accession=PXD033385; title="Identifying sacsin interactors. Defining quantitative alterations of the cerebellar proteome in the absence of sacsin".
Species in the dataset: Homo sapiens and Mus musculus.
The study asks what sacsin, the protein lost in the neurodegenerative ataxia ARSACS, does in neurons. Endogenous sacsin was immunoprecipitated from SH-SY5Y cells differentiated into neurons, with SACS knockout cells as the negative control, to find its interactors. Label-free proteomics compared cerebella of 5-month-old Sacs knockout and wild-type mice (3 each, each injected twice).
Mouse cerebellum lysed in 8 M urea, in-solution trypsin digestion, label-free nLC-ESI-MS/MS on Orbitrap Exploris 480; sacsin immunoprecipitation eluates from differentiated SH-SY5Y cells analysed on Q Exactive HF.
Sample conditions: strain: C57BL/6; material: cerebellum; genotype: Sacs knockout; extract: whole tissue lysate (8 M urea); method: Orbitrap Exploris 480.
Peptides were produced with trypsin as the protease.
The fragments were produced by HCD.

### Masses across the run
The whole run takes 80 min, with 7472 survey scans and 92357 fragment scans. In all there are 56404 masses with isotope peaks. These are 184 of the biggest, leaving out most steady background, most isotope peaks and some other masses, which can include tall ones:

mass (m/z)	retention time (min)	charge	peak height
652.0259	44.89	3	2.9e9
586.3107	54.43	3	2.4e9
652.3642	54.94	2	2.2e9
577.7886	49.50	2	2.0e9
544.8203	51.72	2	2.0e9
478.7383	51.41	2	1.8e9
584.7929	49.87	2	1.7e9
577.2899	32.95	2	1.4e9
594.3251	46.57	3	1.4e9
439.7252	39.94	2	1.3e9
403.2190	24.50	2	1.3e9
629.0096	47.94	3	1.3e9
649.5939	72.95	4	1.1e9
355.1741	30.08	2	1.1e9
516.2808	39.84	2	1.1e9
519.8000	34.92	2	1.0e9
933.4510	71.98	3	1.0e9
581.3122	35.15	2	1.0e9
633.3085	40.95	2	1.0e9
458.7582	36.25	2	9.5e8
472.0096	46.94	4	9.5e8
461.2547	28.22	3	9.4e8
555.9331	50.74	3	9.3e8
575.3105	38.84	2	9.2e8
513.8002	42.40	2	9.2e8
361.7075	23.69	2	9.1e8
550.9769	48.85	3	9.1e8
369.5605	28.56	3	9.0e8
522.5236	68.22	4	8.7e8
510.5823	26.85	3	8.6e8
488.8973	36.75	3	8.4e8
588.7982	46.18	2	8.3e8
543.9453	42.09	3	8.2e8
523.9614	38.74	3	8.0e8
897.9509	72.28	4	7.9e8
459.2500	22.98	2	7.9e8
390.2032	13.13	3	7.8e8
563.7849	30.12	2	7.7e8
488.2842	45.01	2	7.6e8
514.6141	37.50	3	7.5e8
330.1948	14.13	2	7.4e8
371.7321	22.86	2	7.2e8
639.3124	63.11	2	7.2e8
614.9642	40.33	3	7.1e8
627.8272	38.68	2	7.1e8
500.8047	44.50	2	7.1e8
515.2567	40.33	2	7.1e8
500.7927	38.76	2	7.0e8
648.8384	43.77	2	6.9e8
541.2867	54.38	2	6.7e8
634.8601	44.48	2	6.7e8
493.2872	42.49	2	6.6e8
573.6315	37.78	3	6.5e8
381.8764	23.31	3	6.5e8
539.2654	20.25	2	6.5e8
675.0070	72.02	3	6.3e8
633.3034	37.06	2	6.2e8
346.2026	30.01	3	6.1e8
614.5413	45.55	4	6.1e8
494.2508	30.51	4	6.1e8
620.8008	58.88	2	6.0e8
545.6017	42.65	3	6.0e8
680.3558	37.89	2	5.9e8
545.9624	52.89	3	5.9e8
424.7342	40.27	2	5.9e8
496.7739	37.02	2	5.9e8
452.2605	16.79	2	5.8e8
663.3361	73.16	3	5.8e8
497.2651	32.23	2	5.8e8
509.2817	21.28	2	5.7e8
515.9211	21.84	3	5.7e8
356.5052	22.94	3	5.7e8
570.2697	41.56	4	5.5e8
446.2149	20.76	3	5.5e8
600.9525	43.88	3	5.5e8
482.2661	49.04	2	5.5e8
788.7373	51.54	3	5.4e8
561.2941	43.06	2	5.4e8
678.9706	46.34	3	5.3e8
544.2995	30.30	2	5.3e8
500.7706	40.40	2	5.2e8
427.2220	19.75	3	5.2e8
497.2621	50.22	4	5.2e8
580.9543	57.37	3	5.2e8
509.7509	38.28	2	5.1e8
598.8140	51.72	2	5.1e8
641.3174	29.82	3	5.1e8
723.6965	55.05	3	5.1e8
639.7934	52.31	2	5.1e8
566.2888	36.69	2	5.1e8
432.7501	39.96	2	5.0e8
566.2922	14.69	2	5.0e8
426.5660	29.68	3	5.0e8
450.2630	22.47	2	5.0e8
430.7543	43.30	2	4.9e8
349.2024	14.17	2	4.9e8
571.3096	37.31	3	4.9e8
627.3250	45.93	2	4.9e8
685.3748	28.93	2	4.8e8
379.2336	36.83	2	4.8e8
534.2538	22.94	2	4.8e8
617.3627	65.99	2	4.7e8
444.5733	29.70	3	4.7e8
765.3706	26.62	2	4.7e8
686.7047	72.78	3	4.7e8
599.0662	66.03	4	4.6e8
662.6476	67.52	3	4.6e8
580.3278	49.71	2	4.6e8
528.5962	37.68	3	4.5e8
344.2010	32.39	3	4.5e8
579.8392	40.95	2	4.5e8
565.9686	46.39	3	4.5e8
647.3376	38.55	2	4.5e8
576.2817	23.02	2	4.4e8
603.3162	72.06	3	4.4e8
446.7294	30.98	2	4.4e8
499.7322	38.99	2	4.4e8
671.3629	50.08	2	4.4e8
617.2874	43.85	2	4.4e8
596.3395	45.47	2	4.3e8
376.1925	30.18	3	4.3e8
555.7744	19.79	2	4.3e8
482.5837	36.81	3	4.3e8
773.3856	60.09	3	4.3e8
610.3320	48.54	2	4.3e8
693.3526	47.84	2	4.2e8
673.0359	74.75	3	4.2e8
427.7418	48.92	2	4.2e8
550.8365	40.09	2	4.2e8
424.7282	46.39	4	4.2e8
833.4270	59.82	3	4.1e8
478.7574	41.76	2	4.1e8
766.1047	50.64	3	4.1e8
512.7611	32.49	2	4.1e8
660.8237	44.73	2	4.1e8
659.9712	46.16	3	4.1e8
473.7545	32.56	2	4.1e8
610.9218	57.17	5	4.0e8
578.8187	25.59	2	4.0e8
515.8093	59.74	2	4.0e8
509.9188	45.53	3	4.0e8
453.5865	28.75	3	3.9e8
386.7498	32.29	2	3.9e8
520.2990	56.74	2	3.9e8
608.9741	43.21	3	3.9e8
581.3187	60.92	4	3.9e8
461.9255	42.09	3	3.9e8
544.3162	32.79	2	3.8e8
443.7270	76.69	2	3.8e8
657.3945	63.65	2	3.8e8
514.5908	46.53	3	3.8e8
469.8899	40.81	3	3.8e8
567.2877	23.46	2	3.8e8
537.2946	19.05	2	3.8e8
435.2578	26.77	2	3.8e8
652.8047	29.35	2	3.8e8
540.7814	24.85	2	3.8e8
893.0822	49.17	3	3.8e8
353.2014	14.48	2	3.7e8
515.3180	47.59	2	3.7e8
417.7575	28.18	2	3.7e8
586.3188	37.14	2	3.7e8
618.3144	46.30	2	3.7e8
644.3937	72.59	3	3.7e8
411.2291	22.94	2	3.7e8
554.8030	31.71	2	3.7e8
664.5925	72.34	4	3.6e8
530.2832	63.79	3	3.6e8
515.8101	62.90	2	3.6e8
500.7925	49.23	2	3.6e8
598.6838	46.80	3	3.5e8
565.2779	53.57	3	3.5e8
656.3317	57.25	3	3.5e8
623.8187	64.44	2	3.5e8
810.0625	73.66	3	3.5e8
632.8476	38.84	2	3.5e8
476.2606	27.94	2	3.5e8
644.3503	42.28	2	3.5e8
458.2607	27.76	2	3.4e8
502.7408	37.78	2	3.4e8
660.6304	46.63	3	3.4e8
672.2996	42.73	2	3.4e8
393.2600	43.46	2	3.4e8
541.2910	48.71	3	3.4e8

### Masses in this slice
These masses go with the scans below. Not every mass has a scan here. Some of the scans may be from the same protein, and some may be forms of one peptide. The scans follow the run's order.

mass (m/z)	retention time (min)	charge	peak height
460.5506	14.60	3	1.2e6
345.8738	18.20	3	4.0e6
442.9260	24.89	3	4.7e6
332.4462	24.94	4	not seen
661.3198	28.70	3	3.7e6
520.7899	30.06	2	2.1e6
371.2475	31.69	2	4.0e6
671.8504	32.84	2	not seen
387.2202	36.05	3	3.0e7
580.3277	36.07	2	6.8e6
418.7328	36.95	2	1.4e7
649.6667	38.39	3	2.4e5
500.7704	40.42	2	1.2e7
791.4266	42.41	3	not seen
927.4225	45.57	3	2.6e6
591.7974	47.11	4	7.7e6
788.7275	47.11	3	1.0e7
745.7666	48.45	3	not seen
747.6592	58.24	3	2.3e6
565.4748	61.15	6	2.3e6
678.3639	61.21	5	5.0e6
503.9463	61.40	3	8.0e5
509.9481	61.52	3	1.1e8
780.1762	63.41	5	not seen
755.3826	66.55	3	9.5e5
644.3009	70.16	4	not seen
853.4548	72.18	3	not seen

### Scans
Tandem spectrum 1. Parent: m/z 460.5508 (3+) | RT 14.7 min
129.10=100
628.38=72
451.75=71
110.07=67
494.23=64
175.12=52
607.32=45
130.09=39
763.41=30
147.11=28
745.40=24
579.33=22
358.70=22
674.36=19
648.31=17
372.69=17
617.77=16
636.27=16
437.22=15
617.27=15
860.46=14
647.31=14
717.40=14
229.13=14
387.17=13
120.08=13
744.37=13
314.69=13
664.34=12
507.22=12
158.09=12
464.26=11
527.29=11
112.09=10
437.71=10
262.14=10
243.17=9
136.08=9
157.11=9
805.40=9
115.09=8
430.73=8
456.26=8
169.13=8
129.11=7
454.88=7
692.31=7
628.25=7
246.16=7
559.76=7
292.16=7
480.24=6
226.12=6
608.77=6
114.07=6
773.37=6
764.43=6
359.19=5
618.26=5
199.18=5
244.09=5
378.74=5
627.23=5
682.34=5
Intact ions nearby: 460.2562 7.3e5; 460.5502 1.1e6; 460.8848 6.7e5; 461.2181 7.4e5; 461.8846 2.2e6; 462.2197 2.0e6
Rank 1: SRYSLHENMDK
Conf.: 99%
Protein: Monoacylglycerol lipase ABHD6 (Abhd6, Q8R2Y0)
Ion assignments: {"129.10": "y1-H2O", "110.07": "immonium H", "494.23": "b4", "607.32": "b5", "130.09": "y1-NH3", "147.11": "y1", "579.33": "a5", "372.69": "b6++", "636.27": "y5", "437.22": "b7++", "617.27": "b10++", "387.17": "y6++", "744.37": "b6", "507.22": "y4", "112.09": "immonium R-NH3", "262.14": "y2", "136.08": "immonium Y", "129.11": "immonium R", "454.88": "prec-NH3+++", "559.76": "b9++", "608.77": "b10-NH3++", "618.26": "y5-H2O"}

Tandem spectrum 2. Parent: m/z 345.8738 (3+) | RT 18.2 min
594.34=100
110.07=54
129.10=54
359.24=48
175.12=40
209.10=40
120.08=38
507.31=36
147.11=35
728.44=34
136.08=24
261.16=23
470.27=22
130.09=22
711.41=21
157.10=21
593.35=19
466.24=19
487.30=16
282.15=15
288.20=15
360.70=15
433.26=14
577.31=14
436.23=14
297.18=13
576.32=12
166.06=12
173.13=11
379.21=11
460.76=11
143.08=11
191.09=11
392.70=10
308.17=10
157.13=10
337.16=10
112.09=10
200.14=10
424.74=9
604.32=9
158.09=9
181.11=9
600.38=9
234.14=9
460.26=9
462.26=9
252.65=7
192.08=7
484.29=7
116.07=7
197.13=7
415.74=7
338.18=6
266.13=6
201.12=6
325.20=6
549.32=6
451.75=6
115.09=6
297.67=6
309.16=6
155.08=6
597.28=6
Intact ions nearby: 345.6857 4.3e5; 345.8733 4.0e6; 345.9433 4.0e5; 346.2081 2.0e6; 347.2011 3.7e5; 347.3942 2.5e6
Rank 1: VAHQLQALR
Conf.: 99%
Protein: Chromogranin-A (Chga, P26339)
Ion assignments: {"110.07": "immonium H", "359.24": "y3", "175.12": "y1", "728.44": "y6", "470.27": "y4-NH3", "711.41": "y6-NH3", "487.30": "y4", "288.20": "y2", "433.26": "y7++", "436.23": "b4", "379.21": "int HQL", "308.17": "b3", "337.16": "int AHQ", "112.09": "immonium R-NH3", "424.74": "y7-NH3++", "158.09": "y1-NH3", "600.38": "y5", "460.26": "y8-NH3++", "549.32": "b5"}

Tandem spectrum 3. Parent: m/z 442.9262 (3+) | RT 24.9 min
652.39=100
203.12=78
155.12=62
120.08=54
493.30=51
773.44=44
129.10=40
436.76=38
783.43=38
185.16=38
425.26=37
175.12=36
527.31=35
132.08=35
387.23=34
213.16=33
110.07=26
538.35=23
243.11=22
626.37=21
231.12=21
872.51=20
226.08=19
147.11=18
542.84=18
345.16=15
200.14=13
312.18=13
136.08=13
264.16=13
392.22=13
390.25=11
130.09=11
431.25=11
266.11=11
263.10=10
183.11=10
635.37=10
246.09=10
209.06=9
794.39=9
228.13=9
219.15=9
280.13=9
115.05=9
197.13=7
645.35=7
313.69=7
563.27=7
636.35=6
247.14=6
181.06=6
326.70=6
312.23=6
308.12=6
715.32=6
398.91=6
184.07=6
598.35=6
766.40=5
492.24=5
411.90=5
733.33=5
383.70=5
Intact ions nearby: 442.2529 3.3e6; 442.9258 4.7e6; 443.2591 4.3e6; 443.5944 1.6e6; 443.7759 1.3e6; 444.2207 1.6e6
Rank 1: NQVLVFVHSRK
Conf.: 99%
Protein: U5 small nuclear ribonucleoprotein 200 kDa helicase (Snrnp200, Q6P4T2)
Ion assignments: {"120.08": "immonium F", "493.30": "y8++", "773.44": "y6", "129.10": "y1-H2O", "436.76": "y7++", "527.31": "y4", "387.23": "y6++", "110.07": "immonium H", "243.11": "b2", "626.37": "y5", "872.51": "y7", "226.08": "b2-NH3", "147.11": "y1", "542.84": "y9++", "264.16": "y4++", "390.25": "y3", "130.09": "y1-NH3", "313.69": "y5++", "312.23": "int VLV", "598.35": "y10-NH3++"}
Likely also present: VMNILHR (2+), giving y1 175.12, b2 231.12, y2 312.18, b3 345.16, y3 425.26, y4 538.35, y5 652.39, y6 783.43

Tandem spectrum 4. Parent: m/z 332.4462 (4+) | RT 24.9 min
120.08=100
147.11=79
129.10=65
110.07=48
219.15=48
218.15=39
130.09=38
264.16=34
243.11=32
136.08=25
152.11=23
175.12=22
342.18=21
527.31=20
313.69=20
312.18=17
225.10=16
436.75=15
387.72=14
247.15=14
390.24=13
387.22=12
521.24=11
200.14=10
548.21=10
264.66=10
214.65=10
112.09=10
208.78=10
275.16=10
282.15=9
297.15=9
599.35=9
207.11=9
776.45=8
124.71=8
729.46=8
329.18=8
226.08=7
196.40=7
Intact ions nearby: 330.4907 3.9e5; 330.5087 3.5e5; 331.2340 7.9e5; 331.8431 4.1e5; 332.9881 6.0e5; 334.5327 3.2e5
Same neutral mass as scan 3, at another charge and at about the same time. The peaks in common include that scan's b2, y1, y3, y4, y4++, y5++, y6++ and y7++.
Rank 1: NQVLVFVHSRK
Conf.: 99%
Protein: U5 small nuclear ribonucleoprotein 200 kDa helicase (Snrnp200, Q6P4T2)
Ion assignments: {"120.08": "immonium F", "147.11": "y1", "129.10": "y1-H2O", "110.07": "immonium H", "130.09": "y1-NH3", "264.16": "y4++", "243.11": "b2", "342.18": "b3", "527.31": "y4", "313.69": "y5++", "225.10": "b2-H2O", "436.75": "y7++", "390.24": "y3", "387.22": "y6++", "112.09": "immonium R-NH3", "226.08": "b2-NH3"}

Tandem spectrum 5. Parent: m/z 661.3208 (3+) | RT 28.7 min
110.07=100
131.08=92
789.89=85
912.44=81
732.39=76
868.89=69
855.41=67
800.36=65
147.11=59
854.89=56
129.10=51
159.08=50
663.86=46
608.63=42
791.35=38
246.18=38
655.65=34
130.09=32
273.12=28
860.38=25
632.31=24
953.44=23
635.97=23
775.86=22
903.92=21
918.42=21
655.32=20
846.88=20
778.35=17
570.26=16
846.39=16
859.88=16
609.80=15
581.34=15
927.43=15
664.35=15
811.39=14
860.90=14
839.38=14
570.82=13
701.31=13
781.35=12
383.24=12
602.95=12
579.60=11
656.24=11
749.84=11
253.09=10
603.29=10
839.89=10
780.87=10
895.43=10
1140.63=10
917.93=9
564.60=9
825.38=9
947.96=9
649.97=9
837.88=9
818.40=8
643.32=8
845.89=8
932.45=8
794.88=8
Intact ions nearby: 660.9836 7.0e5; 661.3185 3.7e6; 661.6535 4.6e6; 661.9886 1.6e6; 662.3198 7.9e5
Rank 1: SANMDHWQQRFPTHVK
Conf.: 99%
Protein: Methionine adenosyltransferase 2 subunit beta (Mat2b, Q99LB6)
Ion assignments: {"110.07": "immonium H", "131.08": "a2", "789.89": "y12++", "912.44": "y14++", "732.39": "y11++", "868.89": "b14++", "855.41": "y13++", "800.36": "b13++", "147.11": "y1", "129.10": "y1-H2O", "159.08": "b2", "663.86": "y10++", "608.63": "y14+++", "791.35": "b13-H2O++", "246.18": "y2", "655.65": "prec-NH3+++", "130.09": "y1-NH3", "273.12": "b3", "860.38": "b14-NH3++", "632.31": "y15+++", "903.92": "y14-NH3++", "918.42": "b15++", "655.32": "prec-H2O+++", "859.88": "b14-H2O++", "581.34": "y5", "570.82": "y9++", "701.31": "b11++", "383.24": "y3", "656.24": "b6", "749.84": "b12++", "253.09": "int DH", "1140.63": "y9", "947.96": "y15++"}

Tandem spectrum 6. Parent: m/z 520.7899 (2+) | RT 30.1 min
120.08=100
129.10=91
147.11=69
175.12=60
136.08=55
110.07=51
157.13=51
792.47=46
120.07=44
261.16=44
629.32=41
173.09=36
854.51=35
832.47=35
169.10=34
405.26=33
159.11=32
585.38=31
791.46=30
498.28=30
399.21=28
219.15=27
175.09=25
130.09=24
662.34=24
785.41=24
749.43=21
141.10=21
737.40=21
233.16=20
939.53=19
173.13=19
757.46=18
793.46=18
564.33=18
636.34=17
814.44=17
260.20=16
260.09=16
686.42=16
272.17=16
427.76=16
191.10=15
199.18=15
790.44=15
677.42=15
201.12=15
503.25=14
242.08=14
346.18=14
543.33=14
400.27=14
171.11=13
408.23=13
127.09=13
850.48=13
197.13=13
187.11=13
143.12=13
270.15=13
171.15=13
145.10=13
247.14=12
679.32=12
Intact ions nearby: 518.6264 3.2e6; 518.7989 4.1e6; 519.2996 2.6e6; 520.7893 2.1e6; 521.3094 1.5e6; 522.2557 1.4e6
Rank 1: LGTLHGGLTAT
Conf.: 40%
Close rivals: IGTLHGGLTAT, probability 40%
The sequence fits with Ile and with Leu.
Protein: Acyl-coenzyme A thioesterase 13 (Acot13, Q9CQR4), if the peptide is right
Ion assignments for the leading candidate: {"110.07": "immonium H", "120.07": "y1", "173.09": "y2-H2O", "832.47": "b9-H2O", "749.43": "b8", "636.34": "b7", "191.10": "y2", "171.11": "b2", "850.48": "b9", "143.12": "a2"}

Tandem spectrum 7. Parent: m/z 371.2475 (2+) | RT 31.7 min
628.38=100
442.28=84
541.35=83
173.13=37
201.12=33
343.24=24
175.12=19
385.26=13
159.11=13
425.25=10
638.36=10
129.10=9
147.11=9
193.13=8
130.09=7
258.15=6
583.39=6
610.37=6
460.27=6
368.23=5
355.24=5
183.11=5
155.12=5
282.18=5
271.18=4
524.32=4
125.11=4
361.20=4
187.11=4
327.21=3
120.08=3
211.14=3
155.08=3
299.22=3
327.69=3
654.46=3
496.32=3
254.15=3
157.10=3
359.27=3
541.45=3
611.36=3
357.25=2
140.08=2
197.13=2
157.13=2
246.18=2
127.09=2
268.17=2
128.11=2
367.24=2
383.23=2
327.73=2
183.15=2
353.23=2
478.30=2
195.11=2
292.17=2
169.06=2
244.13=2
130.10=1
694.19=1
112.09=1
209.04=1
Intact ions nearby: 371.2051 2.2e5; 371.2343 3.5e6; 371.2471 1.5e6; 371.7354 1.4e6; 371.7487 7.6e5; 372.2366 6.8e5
Rank 1: LPATLVK
Conf.: 55%
Protein: TANC1/2-like winged helix domain-containing protein (Tanc2, Q3UF55), if the peptide is right
Ion assignments: {"129.10": "y1-H2O", "147.11": "y1", "193.13": "b2-H2O", "130.09": "y1-NH3", "355.24": "a4", "282.18": "b3", "211.14": "b2", "496.32": "b5", "359.27": "y3", "246.18": "y2", "383.23": "b4", "183.15": "a2", "478.30": "b5-H2O"}

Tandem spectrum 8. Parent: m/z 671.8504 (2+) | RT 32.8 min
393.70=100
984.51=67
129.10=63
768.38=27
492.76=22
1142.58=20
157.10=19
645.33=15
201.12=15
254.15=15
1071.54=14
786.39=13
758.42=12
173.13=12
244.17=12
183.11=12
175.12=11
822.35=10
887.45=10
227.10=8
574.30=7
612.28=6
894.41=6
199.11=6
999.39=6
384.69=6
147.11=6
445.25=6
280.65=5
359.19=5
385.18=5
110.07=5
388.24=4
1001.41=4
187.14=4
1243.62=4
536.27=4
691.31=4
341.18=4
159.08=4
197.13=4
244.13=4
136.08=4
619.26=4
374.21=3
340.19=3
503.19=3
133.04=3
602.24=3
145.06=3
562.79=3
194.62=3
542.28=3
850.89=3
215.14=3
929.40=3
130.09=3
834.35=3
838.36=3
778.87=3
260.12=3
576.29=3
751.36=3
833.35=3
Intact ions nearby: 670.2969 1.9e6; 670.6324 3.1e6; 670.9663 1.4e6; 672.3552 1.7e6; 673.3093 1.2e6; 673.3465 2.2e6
Rank 1: VTASPELAEAAAGR
Conf.: 99%
Protein: Ubiquitin carboxyl-terminal hydrolase MINDY-2 (Mindy2, Q6PDI6)
Ion assignments: {"984.51": "y10", "492.76": "y10++", "1142.58": "y12", "645.33": "y7", "201.12": "b2", "254.15": "b3-H2O", "1071.54": "y11", "758.42": "y8", "173.13": "a2", "244.17": "a3", "183.11": "b2-H2O", "175.12": "y1", "887.45": "y9", "227.10": "int PE", "574.30": "y6", "199.11": "int PE-CO", "445.25": "y5", "359.19": "b4", "1243.62": "y13", "536.27": "y11++", "341.18": "b4-H2O", "159.08": "int AS", "374.21": "y4", "340.19": "int PEL", "562.79": "y12-H2O++", "260.12": "int TAS"}

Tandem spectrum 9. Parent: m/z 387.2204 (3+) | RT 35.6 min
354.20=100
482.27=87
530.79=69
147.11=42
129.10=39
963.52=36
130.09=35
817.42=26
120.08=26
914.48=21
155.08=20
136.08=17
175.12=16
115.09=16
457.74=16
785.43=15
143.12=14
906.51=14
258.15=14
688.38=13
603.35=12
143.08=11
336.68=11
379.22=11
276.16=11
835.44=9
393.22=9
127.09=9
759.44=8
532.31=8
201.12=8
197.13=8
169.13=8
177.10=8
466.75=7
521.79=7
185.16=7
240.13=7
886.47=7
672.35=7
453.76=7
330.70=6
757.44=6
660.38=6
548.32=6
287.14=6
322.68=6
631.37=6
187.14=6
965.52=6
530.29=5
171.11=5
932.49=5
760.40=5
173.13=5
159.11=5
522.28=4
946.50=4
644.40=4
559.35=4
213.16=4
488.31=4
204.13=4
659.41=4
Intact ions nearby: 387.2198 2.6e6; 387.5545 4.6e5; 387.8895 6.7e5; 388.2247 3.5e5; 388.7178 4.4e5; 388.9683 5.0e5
Rank 1: VPGFDRVLEK
Conf.: 99%
Protein: Acyl-coenzyme A thioesterase 13 (Acot13, Q9CQR4)
Ion assignments: {"354.20": "y9+++", "482.27": "y8++", "530.79": "y9++", "147.11": "y1", "129.10": "y1-H2O", "963.52": "y8", "130.09": "y1-NH3", "120.08": "immonium F", "155.08": "int PG", "906.51": "y7", "258.15": "y2-H2O", "336.68": "b6++", "276.16": "y2", "127.09": "int PG-CO", "759.44": "y6", "197.13": "b2", "169.13": "a2", "521.79": "y9-H2O++", "185.16": "int VL-CO", "672.35": "b6", "453.76": "y7++", "522.28": "y9-NH3++", "946.50": "y8-NH3", "644.40": "y5", "213.16": "int VL", "488.31": "y4"}

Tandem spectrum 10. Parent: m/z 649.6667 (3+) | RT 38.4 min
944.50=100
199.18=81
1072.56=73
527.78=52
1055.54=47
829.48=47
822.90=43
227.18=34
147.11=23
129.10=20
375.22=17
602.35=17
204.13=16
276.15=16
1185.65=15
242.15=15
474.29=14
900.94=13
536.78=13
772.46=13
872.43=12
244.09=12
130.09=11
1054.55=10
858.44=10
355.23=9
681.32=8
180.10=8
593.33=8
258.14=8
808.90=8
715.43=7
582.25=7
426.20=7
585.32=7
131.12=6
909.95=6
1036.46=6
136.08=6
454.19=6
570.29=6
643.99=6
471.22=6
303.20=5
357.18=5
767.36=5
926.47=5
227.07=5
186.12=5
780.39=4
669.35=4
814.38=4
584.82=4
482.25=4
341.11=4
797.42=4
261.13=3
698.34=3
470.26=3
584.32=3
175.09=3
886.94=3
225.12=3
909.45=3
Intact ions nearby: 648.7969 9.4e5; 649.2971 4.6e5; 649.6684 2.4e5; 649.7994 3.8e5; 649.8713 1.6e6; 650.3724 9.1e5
Rank 1: RGGPNYQEGLRVMGEVGK
Conf.: 60%
Protein: ATP-citrate synthase (Acly, Q91V92), if the peptide is right
Ion assignments: {"822.90": "b15++", "147.11": "y1", "129.10": "y1-H2O", "204.13": "y2", "900.94": "b17++", "872.43": "b16++", "130.09": "y1-NH3", "136.08": "immonium Y", "643.99": "prec-NH3+++", "471.22": "b9-H2O++", "303.20": "y3", "186.12": "y2-H2O", "814.38": "b15-NH3++", "482.25": "b5", "886.94": "y17-H2O++"}
Likely also present: ILQDGGLQVVEK (2+), giving b2 227.18, y2 276.15, b3 355.23, y3 375.22, b4 470.26, y4 474.29, y5 602.35, y6 715.43, y7 772.46, y8 829.48, y9 944.50, y10 1072.56, y11 1185.65

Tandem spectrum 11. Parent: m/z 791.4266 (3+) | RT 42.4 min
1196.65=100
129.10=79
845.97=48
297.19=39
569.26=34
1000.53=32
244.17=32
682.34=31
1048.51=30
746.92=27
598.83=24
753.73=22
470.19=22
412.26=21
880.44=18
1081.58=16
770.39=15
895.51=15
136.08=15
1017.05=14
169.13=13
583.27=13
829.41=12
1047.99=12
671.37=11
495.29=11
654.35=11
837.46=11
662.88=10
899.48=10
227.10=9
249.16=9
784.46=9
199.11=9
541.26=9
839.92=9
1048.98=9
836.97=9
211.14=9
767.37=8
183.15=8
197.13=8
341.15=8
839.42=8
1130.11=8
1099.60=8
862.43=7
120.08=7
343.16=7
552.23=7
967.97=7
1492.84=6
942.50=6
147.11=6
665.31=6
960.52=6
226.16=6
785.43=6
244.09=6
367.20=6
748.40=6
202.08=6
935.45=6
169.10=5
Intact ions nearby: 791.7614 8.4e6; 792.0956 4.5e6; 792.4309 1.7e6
Rank 1: IPENEVPTPAKPVTDLTSAPAPK
Conf.: 99%
Protein: Intersectin-1 (Itsn1, Q9Z0R4)
Ion assignments: {"1196.65": "y12", "129.10": "y1-H2O", "845.97": "y17++", "297.19": "y3-H2O", "569.26": "int PENEV", "1000.53": "y10", "244.17": "y2", "682.34": "b6", "746.92": "y15++", "598.83": "y12++", "753.73": "y22+++", "470.19": "int PENE", "412.26": "y4", "880.44": "b8", "1081.58": "y21++", "895.51": "y18++", "1017.05": "y20++", "169.13": "int VP-CO", "583.27": "b5", "671.37": "y7", "495.29": "int PTPAK", "654.35": "y7-NH3", "837.46": "y17-NH3++", "662.88": "y13++", "899.48": "y9", "227.10": "int PE", "784.46": "y8", "199.11": "int PT", "836.97": "y17-H2O++", "211.14": "b2", "183.15": "a2", "197.13": "int VP", "341.15": "int PEN", "1130.11": "y22++", "1099.60": "y11", "862.43": "b8-H2O", "343.16": "int NEV", "1492.84": "y15", "147.11": "y1", "665.31": "b6-NH3", "226.16": "y2-H2O", "785.43": "prec-H2O+++", "244.09": "int EN", "367.20": "int PTPA", "169.10": "int PA"}

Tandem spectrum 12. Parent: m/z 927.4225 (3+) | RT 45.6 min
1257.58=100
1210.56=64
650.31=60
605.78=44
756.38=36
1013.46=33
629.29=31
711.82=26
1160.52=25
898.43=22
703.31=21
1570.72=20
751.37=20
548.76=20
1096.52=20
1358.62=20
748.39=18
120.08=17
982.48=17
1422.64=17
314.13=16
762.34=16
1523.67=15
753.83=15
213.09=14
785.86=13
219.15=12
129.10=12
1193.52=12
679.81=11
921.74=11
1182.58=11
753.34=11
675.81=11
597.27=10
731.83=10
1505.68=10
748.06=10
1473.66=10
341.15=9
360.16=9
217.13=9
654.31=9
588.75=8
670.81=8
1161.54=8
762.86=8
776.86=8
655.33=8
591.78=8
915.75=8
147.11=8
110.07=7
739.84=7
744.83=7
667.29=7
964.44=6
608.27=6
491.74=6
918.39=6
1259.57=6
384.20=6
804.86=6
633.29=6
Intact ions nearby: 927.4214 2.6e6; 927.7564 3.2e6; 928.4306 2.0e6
Rank 1: FVHRDTPENNPDTPFDFTPENYK
Conf.: 99%
Protein: NADH dehydrogenase [ubiquinone] flavoprotein 2, mitochondrial (Ndufv2, Q9D6J6)
Ion assignments: {"1257.58": "y10", "1210.56": "b10", "650.31": "y5", "605.78": "b10++", "756.38": "b6", "1013.46": "y8", "629.29": "y10++", "711.82": "b12++", "1160.52": "y9", "898.43": "y7", "703.31": "b12-NH3++", "1570.72": "y13", "751.37": "y6", "548.76": "b9++", "1096.52": "b9", "1358.62": "y11", "120.08": "immonium F", "982.48": "b8", "1422.64": "b12", "314.13": "int DTP", "762.34": "b13++", "1523.67": "b13", "753.83": "b13-NH3++", "213.09": "int PD", "785.86": "y13++", "219.15": "a2", "129.10": "y1-H2O", "1193.52": "b10-NH3", "679.81": "y11++", "921.74": "prec-NH3+++", "753.34": "b13-H2O++", "597.27": "b10-NH3++", "1505.68": "b13-H2O", "1473.66": "y12", "341.15": "int PEN", "360.16": "int PFD", "654.31": "b11++", "670.81": "y11-H2O++", "776.86": "y13-H2O++", "655.33": "b5", "147.11": "y1", "110.07": "immonium H", "964.44": "y16++", "608.27": "int PFDFT", "491.74": "b8++", "384.20": "b3", "633.29": "y5-NH3"}

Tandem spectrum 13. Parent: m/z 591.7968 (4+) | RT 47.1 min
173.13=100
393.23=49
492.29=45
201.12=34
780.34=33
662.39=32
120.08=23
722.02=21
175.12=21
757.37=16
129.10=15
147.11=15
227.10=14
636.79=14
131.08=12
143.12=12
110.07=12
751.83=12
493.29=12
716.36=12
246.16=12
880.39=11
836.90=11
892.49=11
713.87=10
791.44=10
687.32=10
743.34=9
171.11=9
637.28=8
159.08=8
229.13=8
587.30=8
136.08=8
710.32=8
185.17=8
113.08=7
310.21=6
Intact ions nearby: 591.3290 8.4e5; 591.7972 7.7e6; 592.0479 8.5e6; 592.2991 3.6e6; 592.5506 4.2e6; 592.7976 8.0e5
Rank 1: SLPELDRDKSDSETEGLVFAR
Conf.: 90%
Protein: a variant or close relative of Band 4.1-like protein 1 (Epb41l1, Q9Z2H5)
Ion assignments: {"173.13": "a2", "393.23": "y3", "492.29": "y4", "201.12": "b2", "662.39": "y6", "120.08": "immonium F", "722.02": "y19+++", "175.12": "y1", "227.10": "int PE", "143.12": "int GL-CO", "246.16": "y2", "880.39": "b16++", "892.49": "y8", "791.44": "y7", "171.11": "int GL", "229.13": "y2-NH3", "587.30": "prec-H2O++++"}

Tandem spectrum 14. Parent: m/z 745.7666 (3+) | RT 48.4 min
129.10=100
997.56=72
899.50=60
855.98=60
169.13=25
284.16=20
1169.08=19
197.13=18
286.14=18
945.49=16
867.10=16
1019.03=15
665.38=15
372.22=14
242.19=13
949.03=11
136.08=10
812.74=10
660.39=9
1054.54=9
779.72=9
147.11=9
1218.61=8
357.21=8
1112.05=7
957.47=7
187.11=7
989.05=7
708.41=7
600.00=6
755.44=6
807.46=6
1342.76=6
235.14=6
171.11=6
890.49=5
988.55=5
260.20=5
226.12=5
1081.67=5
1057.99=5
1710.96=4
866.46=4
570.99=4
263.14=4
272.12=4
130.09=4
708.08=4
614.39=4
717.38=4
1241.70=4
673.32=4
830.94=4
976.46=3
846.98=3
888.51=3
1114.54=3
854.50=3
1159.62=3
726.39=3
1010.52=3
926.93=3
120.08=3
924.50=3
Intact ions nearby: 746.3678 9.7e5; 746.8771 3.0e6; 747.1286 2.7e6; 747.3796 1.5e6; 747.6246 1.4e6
Rank 1: LKPVSPGTITC(cam)PLRTPGSLLK
Conf.: 99%
Protein: APC membrane recruitment protein 2 (Amer2, Q8CCJ4)
Ion assignments: {"129.10": "y1-H2O", "997.56": "y19++", "899.50": "y17++", "855.98": "y16++", "284.16": "int PVS", "665.38": "y19+++", "242.19": "b2", "949.03": "y18++", "147.11": "y1", "989.05": "y19-NH3++", "708.41": "y20+++ M+1", "807.46": "y15++", "1342.76": "y12", "890.49": "y17-H2O++", "988.55": "b19++", "260.20": "y2", "1081.67": "y10", "1710.96": "y16", "130.09": "y1-NH3", "708.08": "y20+++", "614.39": "y6", "1241.70": "y11", "846.98": "y16-H2O++", "854.50": "y8-NH3"}

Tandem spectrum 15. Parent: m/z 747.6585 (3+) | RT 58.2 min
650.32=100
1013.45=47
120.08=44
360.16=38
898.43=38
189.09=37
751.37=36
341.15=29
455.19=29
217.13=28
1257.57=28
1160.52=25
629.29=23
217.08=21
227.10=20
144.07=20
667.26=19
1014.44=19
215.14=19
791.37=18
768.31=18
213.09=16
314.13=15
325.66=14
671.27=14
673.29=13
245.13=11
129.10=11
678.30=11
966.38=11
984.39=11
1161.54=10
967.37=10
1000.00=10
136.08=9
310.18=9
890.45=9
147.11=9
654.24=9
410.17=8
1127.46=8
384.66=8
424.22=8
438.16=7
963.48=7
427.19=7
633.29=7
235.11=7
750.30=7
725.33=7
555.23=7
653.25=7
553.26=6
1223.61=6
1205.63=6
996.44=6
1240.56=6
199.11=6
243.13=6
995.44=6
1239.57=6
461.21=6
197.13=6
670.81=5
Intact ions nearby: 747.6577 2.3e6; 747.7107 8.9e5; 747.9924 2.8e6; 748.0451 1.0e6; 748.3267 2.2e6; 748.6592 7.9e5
Against scan 12, this peptide measures about 539.29 Da lighter. Shared peaks include that scan's y1, y5, y6, y7, y8, y9, y10 and y10++. Moved by the same mass: that scan's b6 to 217.08 (b2 here), b10 to 671.27 (b6 here), b13 to 984.39 (b9 here).
Rank 1: DTPENNPDTPFDFTPENYK
Conf.: 99%
Protein: NADH dehydrogenase [ubiquinone] flavoprotein 2, mitochondrial (Ndufv2, Q9D6J6)
Ion assignments: {"650.32": "y5", "1013.45": "y8", "120.08": "immonium F", "360.16": "int PFD", "898.43": "y7", "189.09": "a2", "751.37": "y6", "341.15": "int PEN", "455.19": "int PENN", "217.13": "int PF-CO", "1257.57": "y10", "1160.52": "y9", "629.29": "y10++", "217.08": "b2", "227.10": "int PE", "667.26": "int PENNPD", "768.31": "b7", "213.09": "int PD", "314.13": "b3", "325.66": "y5++", "671.27": "b6", "673.29": "int PDTPFD", "245.13": "int PF", "129.10": "y1-H2O", "966.38": "b9-H2O", "984.39": "b9", "967.37": "b9-NH3", "136.08": "immonium Y", "310.18": "y2", "147.11": "y1", "654.24": "b6-NH3", "410.17": "int FDF", "424.22": "y3", "633.29": "y5-NH3", "750.30": "b7-H2O", "653.25": "b6-H2O", "553.26": "y4", "996.44": "y8-NH3", "1240.56": "y10-NH3", "199.11": "int TP", "995.44": "y8-H2O", "1239.57": "y10-H2O", "461.21": "int DTPF", "670.81": "y11-H2O++"}

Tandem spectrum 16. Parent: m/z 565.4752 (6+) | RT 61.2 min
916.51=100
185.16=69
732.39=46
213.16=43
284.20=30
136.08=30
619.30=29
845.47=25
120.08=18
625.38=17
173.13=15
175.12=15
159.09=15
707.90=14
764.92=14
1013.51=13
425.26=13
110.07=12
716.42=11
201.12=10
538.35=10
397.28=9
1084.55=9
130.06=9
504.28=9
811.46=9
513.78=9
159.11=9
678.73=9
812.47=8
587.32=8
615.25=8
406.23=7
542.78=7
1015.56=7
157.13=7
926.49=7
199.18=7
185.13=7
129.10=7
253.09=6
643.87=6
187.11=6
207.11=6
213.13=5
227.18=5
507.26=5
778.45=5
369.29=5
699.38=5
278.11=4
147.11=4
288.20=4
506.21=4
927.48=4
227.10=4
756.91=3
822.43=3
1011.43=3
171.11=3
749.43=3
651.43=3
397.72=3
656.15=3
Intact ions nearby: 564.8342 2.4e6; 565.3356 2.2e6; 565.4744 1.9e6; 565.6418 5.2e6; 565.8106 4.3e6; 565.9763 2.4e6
Rank 1: LSFQHDPETSVLILRKPGVSVASDWSIHLR
Conf.: 90%
Protein: Neutral alpha-glucosidase AB (Ganab, Q8BHN3)
Ion assignments: {"120.08": "immonium F", "625.38": "y5", "173.13": "a2", "175.12": "y1", "159.09": "immonium W", "1013.51": "y8", "425.26": "y3", "110.07": "immonium H", "716.42": "y19+++", "201.12": "b2", "538.35": "y4", "1084.55": "y9", "811.46": "y6", "678.73": "y18+++", "406.23": "y6++", "542.78": "y9++", "926.49": "y7", "213.13": "y3++", "507.26": "y8++", "778.45": "y21+++", "288.20": "y2", "749.43": "y20+++", "397.72": "y6-NH3++"}

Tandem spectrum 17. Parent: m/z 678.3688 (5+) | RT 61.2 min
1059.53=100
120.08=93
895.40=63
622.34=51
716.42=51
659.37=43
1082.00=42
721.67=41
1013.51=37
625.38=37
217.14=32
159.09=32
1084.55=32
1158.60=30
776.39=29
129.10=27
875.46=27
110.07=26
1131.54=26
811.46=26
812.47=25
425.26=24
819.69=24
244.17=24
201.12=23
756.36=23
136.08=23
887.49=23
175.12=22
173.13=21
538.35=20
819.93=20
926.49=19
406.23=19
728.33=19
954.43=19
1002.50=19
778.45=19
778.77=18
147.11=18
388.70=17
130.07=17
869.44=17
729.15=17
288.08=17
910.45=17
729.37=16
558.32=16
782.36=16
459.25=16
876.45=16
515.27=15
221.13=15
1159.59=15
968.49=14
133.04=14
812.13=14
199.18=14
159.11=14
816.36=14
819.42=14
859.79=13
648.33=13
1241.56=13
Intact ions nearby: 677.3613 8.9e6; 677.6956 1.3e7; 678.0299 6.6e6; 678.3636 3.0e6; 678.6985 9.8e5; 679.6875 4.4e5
The same neutral mass as scan 16, in a different charge state and at about the same time. Recurring here: that scan's y5, y6, y6++, y7, y8, y9, y19+++ and y21+++.
Rank 1: LSFQHDPETSVLILRKPGVSVASDWSIHLR
Conf.: 90%
Protein: Neutral alpha-glucosidase AB (Ganab, Q8BHN3)
Ion assignments: {"120.08": "immonium F", "622.34": "b16+++", "716.42": "y19+++", "1013.51": "y8", "625.38": "y5", "159.09": "immonium W", "1084.55": "y9", "110.07": "immonium H", "811.46": "y6", "425.26": "y3", "201.12": "b2", "887.49": "y24+++", "175.12": "y1", "173.13": "a2", "538.35": "y4", "926.49": "y7", "406.23": "y6++", "728.33": "b6", "954.43": "b8", "778.45": "y21+++", "812.13": "y22+++", "859.79": "b24+++", "1241.56": "b11"}

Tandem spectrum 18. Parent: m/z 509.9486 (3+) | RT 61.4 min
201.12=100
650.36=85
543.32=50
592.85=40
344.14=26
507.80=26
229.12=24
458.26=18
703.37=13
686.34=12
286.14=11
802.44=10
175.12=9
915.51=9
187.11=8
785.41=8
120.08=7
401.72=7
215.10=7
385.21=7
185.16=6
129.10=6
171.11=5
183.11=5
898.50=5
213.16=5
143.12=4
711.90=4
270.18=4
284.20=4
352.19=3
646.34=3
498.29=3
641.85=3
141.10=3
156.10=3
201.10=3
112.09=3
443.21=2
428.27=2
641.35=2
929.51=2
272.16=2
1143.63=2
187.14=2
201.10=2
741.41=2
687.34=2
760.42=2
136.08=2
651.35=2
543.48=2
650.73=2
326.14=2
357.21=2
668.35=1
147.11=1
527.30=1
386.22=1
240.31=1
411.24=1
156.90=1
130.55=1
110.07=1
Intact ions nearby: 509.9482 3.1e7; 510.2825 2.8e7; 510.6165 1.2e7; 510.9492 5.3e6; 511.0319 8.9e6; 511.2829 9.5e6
Rank 1: DLDVAVLVGSMPRR
Conf.: 99%
Protein: Malate dehydrogenase, cytoplasmic (Mdh1, P14152)
Ion assignments: {"201.12": "a2", "650.36": "y12++", "543.32": "y10++", "592.85": "y11++", "344.14": "b3", "507.80": "y9++", "229.12": "b2", "458.26": "y8++", "703.37": "y6", "686.34": "y6-NH3", "286.14": "int DVA", "802.44": "y7", "175.12": "y1", "915.51": "y8", "187.11": "int DV-CO", "785.41": "y7-NH3", "401.72": "y7++", "215.10": "int DV", "385.21": "int DVAV", "185.16": "int VL-CO", "171.11": "int VA", "898.50": "y8-NH3", "213.16": "int VL", "143.12": "int VA-CO", "270.18": "int VAV", "284.20": "int AVL", "352.19": "y6++", "646.34": "y5", "641.85": "y12-NH3++", "112.09": "immonium R-NH3", "443.21": "b4", "428.27": "y3", "641.35": "y12-H2O++", "326.14": "b3-H2O", "357.21": "int LVGS", "411.24": "y3-NH3"}

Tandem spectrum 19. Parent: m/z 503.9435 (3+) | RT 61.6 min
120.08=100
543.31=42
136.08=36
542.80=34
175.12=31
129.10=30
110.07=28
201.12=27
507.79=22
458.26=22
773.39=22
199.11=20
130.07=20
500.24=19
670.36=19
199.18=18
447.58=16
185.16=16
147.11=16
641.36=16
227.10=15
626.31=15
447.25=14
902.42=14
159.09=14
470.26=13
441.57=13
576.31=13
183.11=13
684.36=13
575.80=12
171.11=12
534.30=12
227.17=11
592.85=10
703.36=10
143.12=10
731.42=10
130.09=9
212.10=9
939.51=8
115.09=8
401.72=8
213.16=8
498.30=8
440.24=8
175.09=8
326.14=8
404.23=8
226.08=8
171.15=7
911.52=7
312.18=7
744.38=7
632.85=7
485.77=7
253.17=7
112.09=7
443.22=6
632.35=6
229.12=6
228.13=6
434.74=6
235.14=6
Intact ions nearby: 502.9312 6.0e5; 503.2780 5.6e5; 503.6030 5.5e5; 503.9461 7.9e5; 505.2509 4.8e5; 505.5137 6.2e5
Compared with scan 18, the neutral mass is about 18.02 Da lighter. Recurring here: scan 18's b2, y1, y6, y7++, y8++, y9++, y10++ and y11++. Moved by the same mass, divided by the ion's charge: that scan's b3 to 326.14, y12++ to 641.36.
Rank 1: DLD(-h2o)VAVLVGSMPRR
Conf.: 90%
Protein: Malate dehydrogenase, cytoplasmic (Mdh1, P14152)
Ion assignments: {"543.31": "y10++", "175.12": "y1", "201.12": "a2", "507.79": "y9++", "458.26": "y8++", "641.36": "y12++", "534.30": "y10-H2O++", "592.85": "y11++", "703.36": "y6", "401.72": "y7++", "326.14": "b3", "632.85": "y12-NH3++", "112.09": "immonium R-NH3", "632.35": "y12-H2O++", "229.12": "b2"}

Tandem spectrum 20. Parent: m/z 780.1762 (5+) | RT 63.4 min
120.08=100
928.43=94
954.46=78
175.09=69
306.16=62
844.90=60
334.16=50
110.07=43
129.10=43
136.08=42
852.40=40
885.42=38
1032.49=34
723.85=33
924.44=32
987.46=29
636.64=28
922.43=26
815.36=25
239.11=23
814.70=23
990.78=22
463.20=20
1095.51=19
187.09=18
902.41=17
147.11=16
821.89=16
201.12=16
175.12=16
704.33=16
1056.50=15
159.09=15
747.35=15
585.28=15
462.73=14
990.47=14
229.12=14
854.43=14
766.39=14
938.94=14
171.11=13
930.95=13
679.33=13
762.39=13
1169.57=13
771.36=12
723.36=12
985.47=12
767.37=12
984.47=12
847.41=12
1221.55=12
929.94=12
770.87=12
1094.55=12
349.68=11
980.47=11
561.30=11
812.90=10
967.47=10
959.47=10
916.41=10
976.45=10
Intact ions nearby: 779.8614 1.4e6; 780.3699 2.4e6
Rank 1: THSDSKPYGPTSVGLDFSLPGMEHVYGIPEHADSLR
Conf.: 90%
Protein: Neutral alpha-glucosidase AB (Ganab, Q8BHN3)
Ion assignments: {"120.08": "immonium F", "954.46": "y17++", "110.07": "immonium H", "136.08": "immonium Y", "924.44": "y8", "636.64": "y17+++", "239.11": "b2", "821.89": "b16++", "175.12": "y1", "585.28": "y15+++", "462.73": "y8++", "938.94": "b18++", "679.33": "b13++", "847.41": "y23+++", "929.94": "b18-H2O++", "1094.55": "y10", "349.68": "y6++", "561.30": "y5", "812.90": "b16-H2O++", "916.41": "b8"}

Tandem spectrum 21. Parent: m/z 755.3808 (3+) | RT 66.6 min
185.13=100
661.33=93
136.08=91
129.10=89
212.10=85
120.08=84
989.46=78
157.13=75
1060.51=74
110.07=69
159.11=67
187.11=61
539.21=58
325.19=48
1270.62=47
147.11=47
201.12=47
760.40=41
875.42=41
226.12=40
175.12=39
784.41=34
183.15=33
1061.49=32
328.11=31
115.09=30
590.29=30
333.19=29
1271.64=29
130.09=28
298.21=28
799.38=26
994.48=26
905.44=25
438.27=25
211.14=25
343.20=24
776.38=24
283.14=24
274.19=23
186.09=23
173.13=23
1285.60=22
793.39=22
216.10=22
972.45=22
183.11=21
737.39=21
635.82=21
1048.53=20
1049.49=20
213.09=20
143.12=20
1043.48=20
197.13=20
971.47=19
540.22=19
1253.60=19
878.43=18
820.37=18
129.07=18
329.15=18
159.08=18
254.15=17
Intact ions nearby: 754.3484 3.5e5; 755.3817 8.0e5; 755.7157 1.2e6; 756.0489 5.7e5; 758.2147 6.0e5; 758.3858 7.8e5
Rank 1: ALLSAPNPDDPLANDVAEQWK
Conf.: 99%
Protein: Ubiquitin-conjugating enzyme E2 N (Ube2n, P61089)
Ion assignments: {"185.13": "b2", "661.33": "y5", "129.10": "y1-H2O", "989.46": "y8", "157.13": "a2", "1060.51": "y9", "539.21": "int PNPDD", "147.11": "y1", "760.40": "y6", "875.42": "y7", "328.11": "int PDD", "590.29": "y4", "333.19": "y2", "130.09": "y1-NH3", "298.21": "b3", "799.38": "y14++", "994.48": "b10", "438.27": "b5-H2O", "283.14": "int APN", "635.82": "y11++", "1043.48": "y9-NH3", "329.15": "int NDV"}

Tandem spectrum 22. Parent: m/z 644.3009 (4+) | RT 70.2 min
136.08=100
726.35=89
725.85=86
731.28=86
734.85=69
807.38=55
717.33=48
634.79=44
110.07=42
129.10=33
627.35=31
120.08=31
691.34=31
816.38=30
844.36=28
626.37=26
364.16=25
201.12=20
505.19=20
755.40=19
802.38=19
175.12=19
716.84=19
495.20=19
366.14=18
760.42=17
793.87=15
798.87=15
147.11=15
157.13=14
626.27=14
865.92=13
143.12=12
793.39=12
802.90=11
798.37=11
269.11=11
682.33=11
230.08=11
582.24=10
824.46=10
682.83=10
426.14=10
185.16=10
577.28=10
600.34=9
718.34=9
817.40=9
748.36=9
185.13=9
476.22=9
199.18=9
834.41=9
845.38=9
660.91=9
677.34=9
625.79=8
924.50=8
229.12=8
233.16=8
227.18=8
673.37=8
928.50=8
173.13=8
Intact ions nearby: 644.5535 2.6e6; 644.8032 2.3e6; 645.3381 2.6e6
Rank 1: QGLYRHPWDDISYVLPEHMSM
Conf.: 90%
Protein: ATP-citrate synthase (Acly, Q91V92)
Ion assignments: {"136.08": "immonium Y", "726.35": "b12-NH3++", "725.85": "b12-H2O++", "731.28": "y6", "734.85": "b12++", "807.38": "b13-H2O++", "634.79": "b10++", "110.07": "immonium H", "691.34": "b11++", "816.38": "b13++", "844.36": "y7", "364.16": "int PEH", "201.12": "int IS", "505.19": "y4", "755.40": "b6", "495.20": "int PEHM", "366.14": "y6++", "626.27": "b10-NH3++", "865.92": "b14++", "269.11": "int HM", "682.33": "b11-H2O++", "582.24": "int PEHMS", "682.83": "b11-NH3++", "577.28": "b9++", "625.79": "b10-H2O++", "229.12": "int DI", "173.13": "int IS-CO"}

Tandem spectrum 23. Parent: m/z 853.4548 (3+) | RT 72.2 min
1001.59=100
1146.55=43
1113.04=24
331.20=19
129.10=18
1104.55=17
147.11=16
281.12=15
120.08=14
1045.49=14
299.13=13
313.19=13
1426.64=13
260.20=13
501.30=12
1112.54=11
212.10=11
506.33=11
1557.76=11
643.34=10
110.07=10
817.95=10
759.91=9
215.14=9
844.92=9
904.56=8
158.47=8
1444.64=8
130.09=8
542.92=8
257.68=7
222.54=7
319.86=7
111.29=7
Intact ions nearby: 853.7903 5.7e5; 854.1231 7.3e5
Rank 1: ITFPREGDETPNSIPADIVFVIK
Conf.: 90%
Protein: DnaJ homolog subfamily B member 4 (Dnajb4, Q9D832)
Ion assignments: {"1001.59": "y9", "1146.55": "b10", "129.10": "y1-H2O", "147.11": "y1", "281.12": "int PNS-H2O", "120.08": "immonium F", "1045.49": "b9", "299.13": "int PNS", "1426.64": "b13-H2O", "260.20": "y2", "501.30": "y9++", "212.10": "int PN", "506.33": "y4", "1557.76": "b14", "643.34": "int PADIVF", "215.14": "b2", "904.56": "y8", "1444.64": "b13", "130.09": "y1-NH3"}

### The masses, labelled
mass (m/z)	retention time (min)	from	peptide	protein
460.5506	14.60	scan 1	SRYSLHENMDK	Abhd6
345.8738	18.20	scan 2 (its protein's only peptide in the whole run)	VAHQLQALR	Chga (rests on one peptide)
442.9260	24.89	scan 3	NQVLVFVHSRK	Snrnp200
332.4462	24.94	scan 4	NQVLVFVHSRK	Snrnp200
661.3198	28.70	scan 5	SANMDHWQQRFPTHVK	Mat2b
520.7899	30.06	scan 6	LGTLHGGLTAT (only a guess)	Acot13, if the peptide is right
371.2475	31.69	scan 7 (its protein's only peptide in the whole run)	LPATLVK (uncertain)	Tanc2, if the peptide is right (rests on one peptide)
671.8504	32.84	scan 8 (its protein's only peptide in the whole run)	VTASPELAEAAAGR	Mindy2 (rests on one peptide)
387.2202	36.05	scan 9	VPGFDRVLEK	Acot13
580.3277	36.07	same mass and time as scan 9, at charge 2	VPGFDRVLEK	Acot13
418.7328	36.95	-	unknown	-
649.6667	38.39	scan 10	RGGPNYQEGLRVMGEVGK (uncertain)	Acly, if the peptide is right
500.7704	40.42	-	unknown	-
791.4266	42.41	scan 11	IPENEVPTPAKPVTDLTSAPAPK	Itsn1
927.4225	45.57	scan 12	FVHRDTPENNPDTPFDFTPENYK	Ndufv2
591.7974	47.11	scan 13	SLPELDRDKSDSETEGLVFAR	a variant or close relative of Epb41l1
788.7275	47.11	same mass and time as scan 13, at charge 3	SLPELDRDKSDSETEGLVFAR	a variant or close relative of Epb41l1
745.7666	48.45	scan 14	LKPVSPGTITC(cam)PLRTPGSLLK	Amer2
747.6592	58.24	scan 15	DTPENNPDTPFDFTPENYK	Ndufv2
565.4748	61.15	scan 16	LSFQHDPETSVLILRKPGVSVASDWSIHLR	Ganab
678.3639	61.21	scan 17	LSFQHDPETSVLILRKPGVSVASDWSIHLR	Ganab
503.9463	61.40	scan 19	DLD(-h2o)VAVLVGSMPRR	Mdh1
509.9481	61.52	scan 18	DLDVAVLVGSMPRR	Mdh1
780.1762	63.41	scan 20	THSDSKPYGPTSVGLDFSLPGMEHVYGIPEHADSLR	Ganab
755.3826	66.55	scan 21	ALLSAPNPDDPLANDVAEQWK	Ube2n
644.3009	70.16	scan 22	QGLYRHPWDDISYVLPEHMSM	Acly
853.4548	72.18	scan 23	ITFPREGDETPNSIPADIVFVIK	Dnajb4

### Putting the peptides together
- Scans 12 and 15: 2 peptides of NADH dehydrogenase [ubiquinone] flavoprotein 2, mitochondrial (Ndufv2, Q9D6J6). These scans cover residues 38-60 of its 248 residues.
- Scans 16, 17 and 20: 2 peptides of Neutral alpha-glucosidase AB (Ganab, Q8BHN3). These scans cover residues 232-267 and 915-944 of its 944 residues.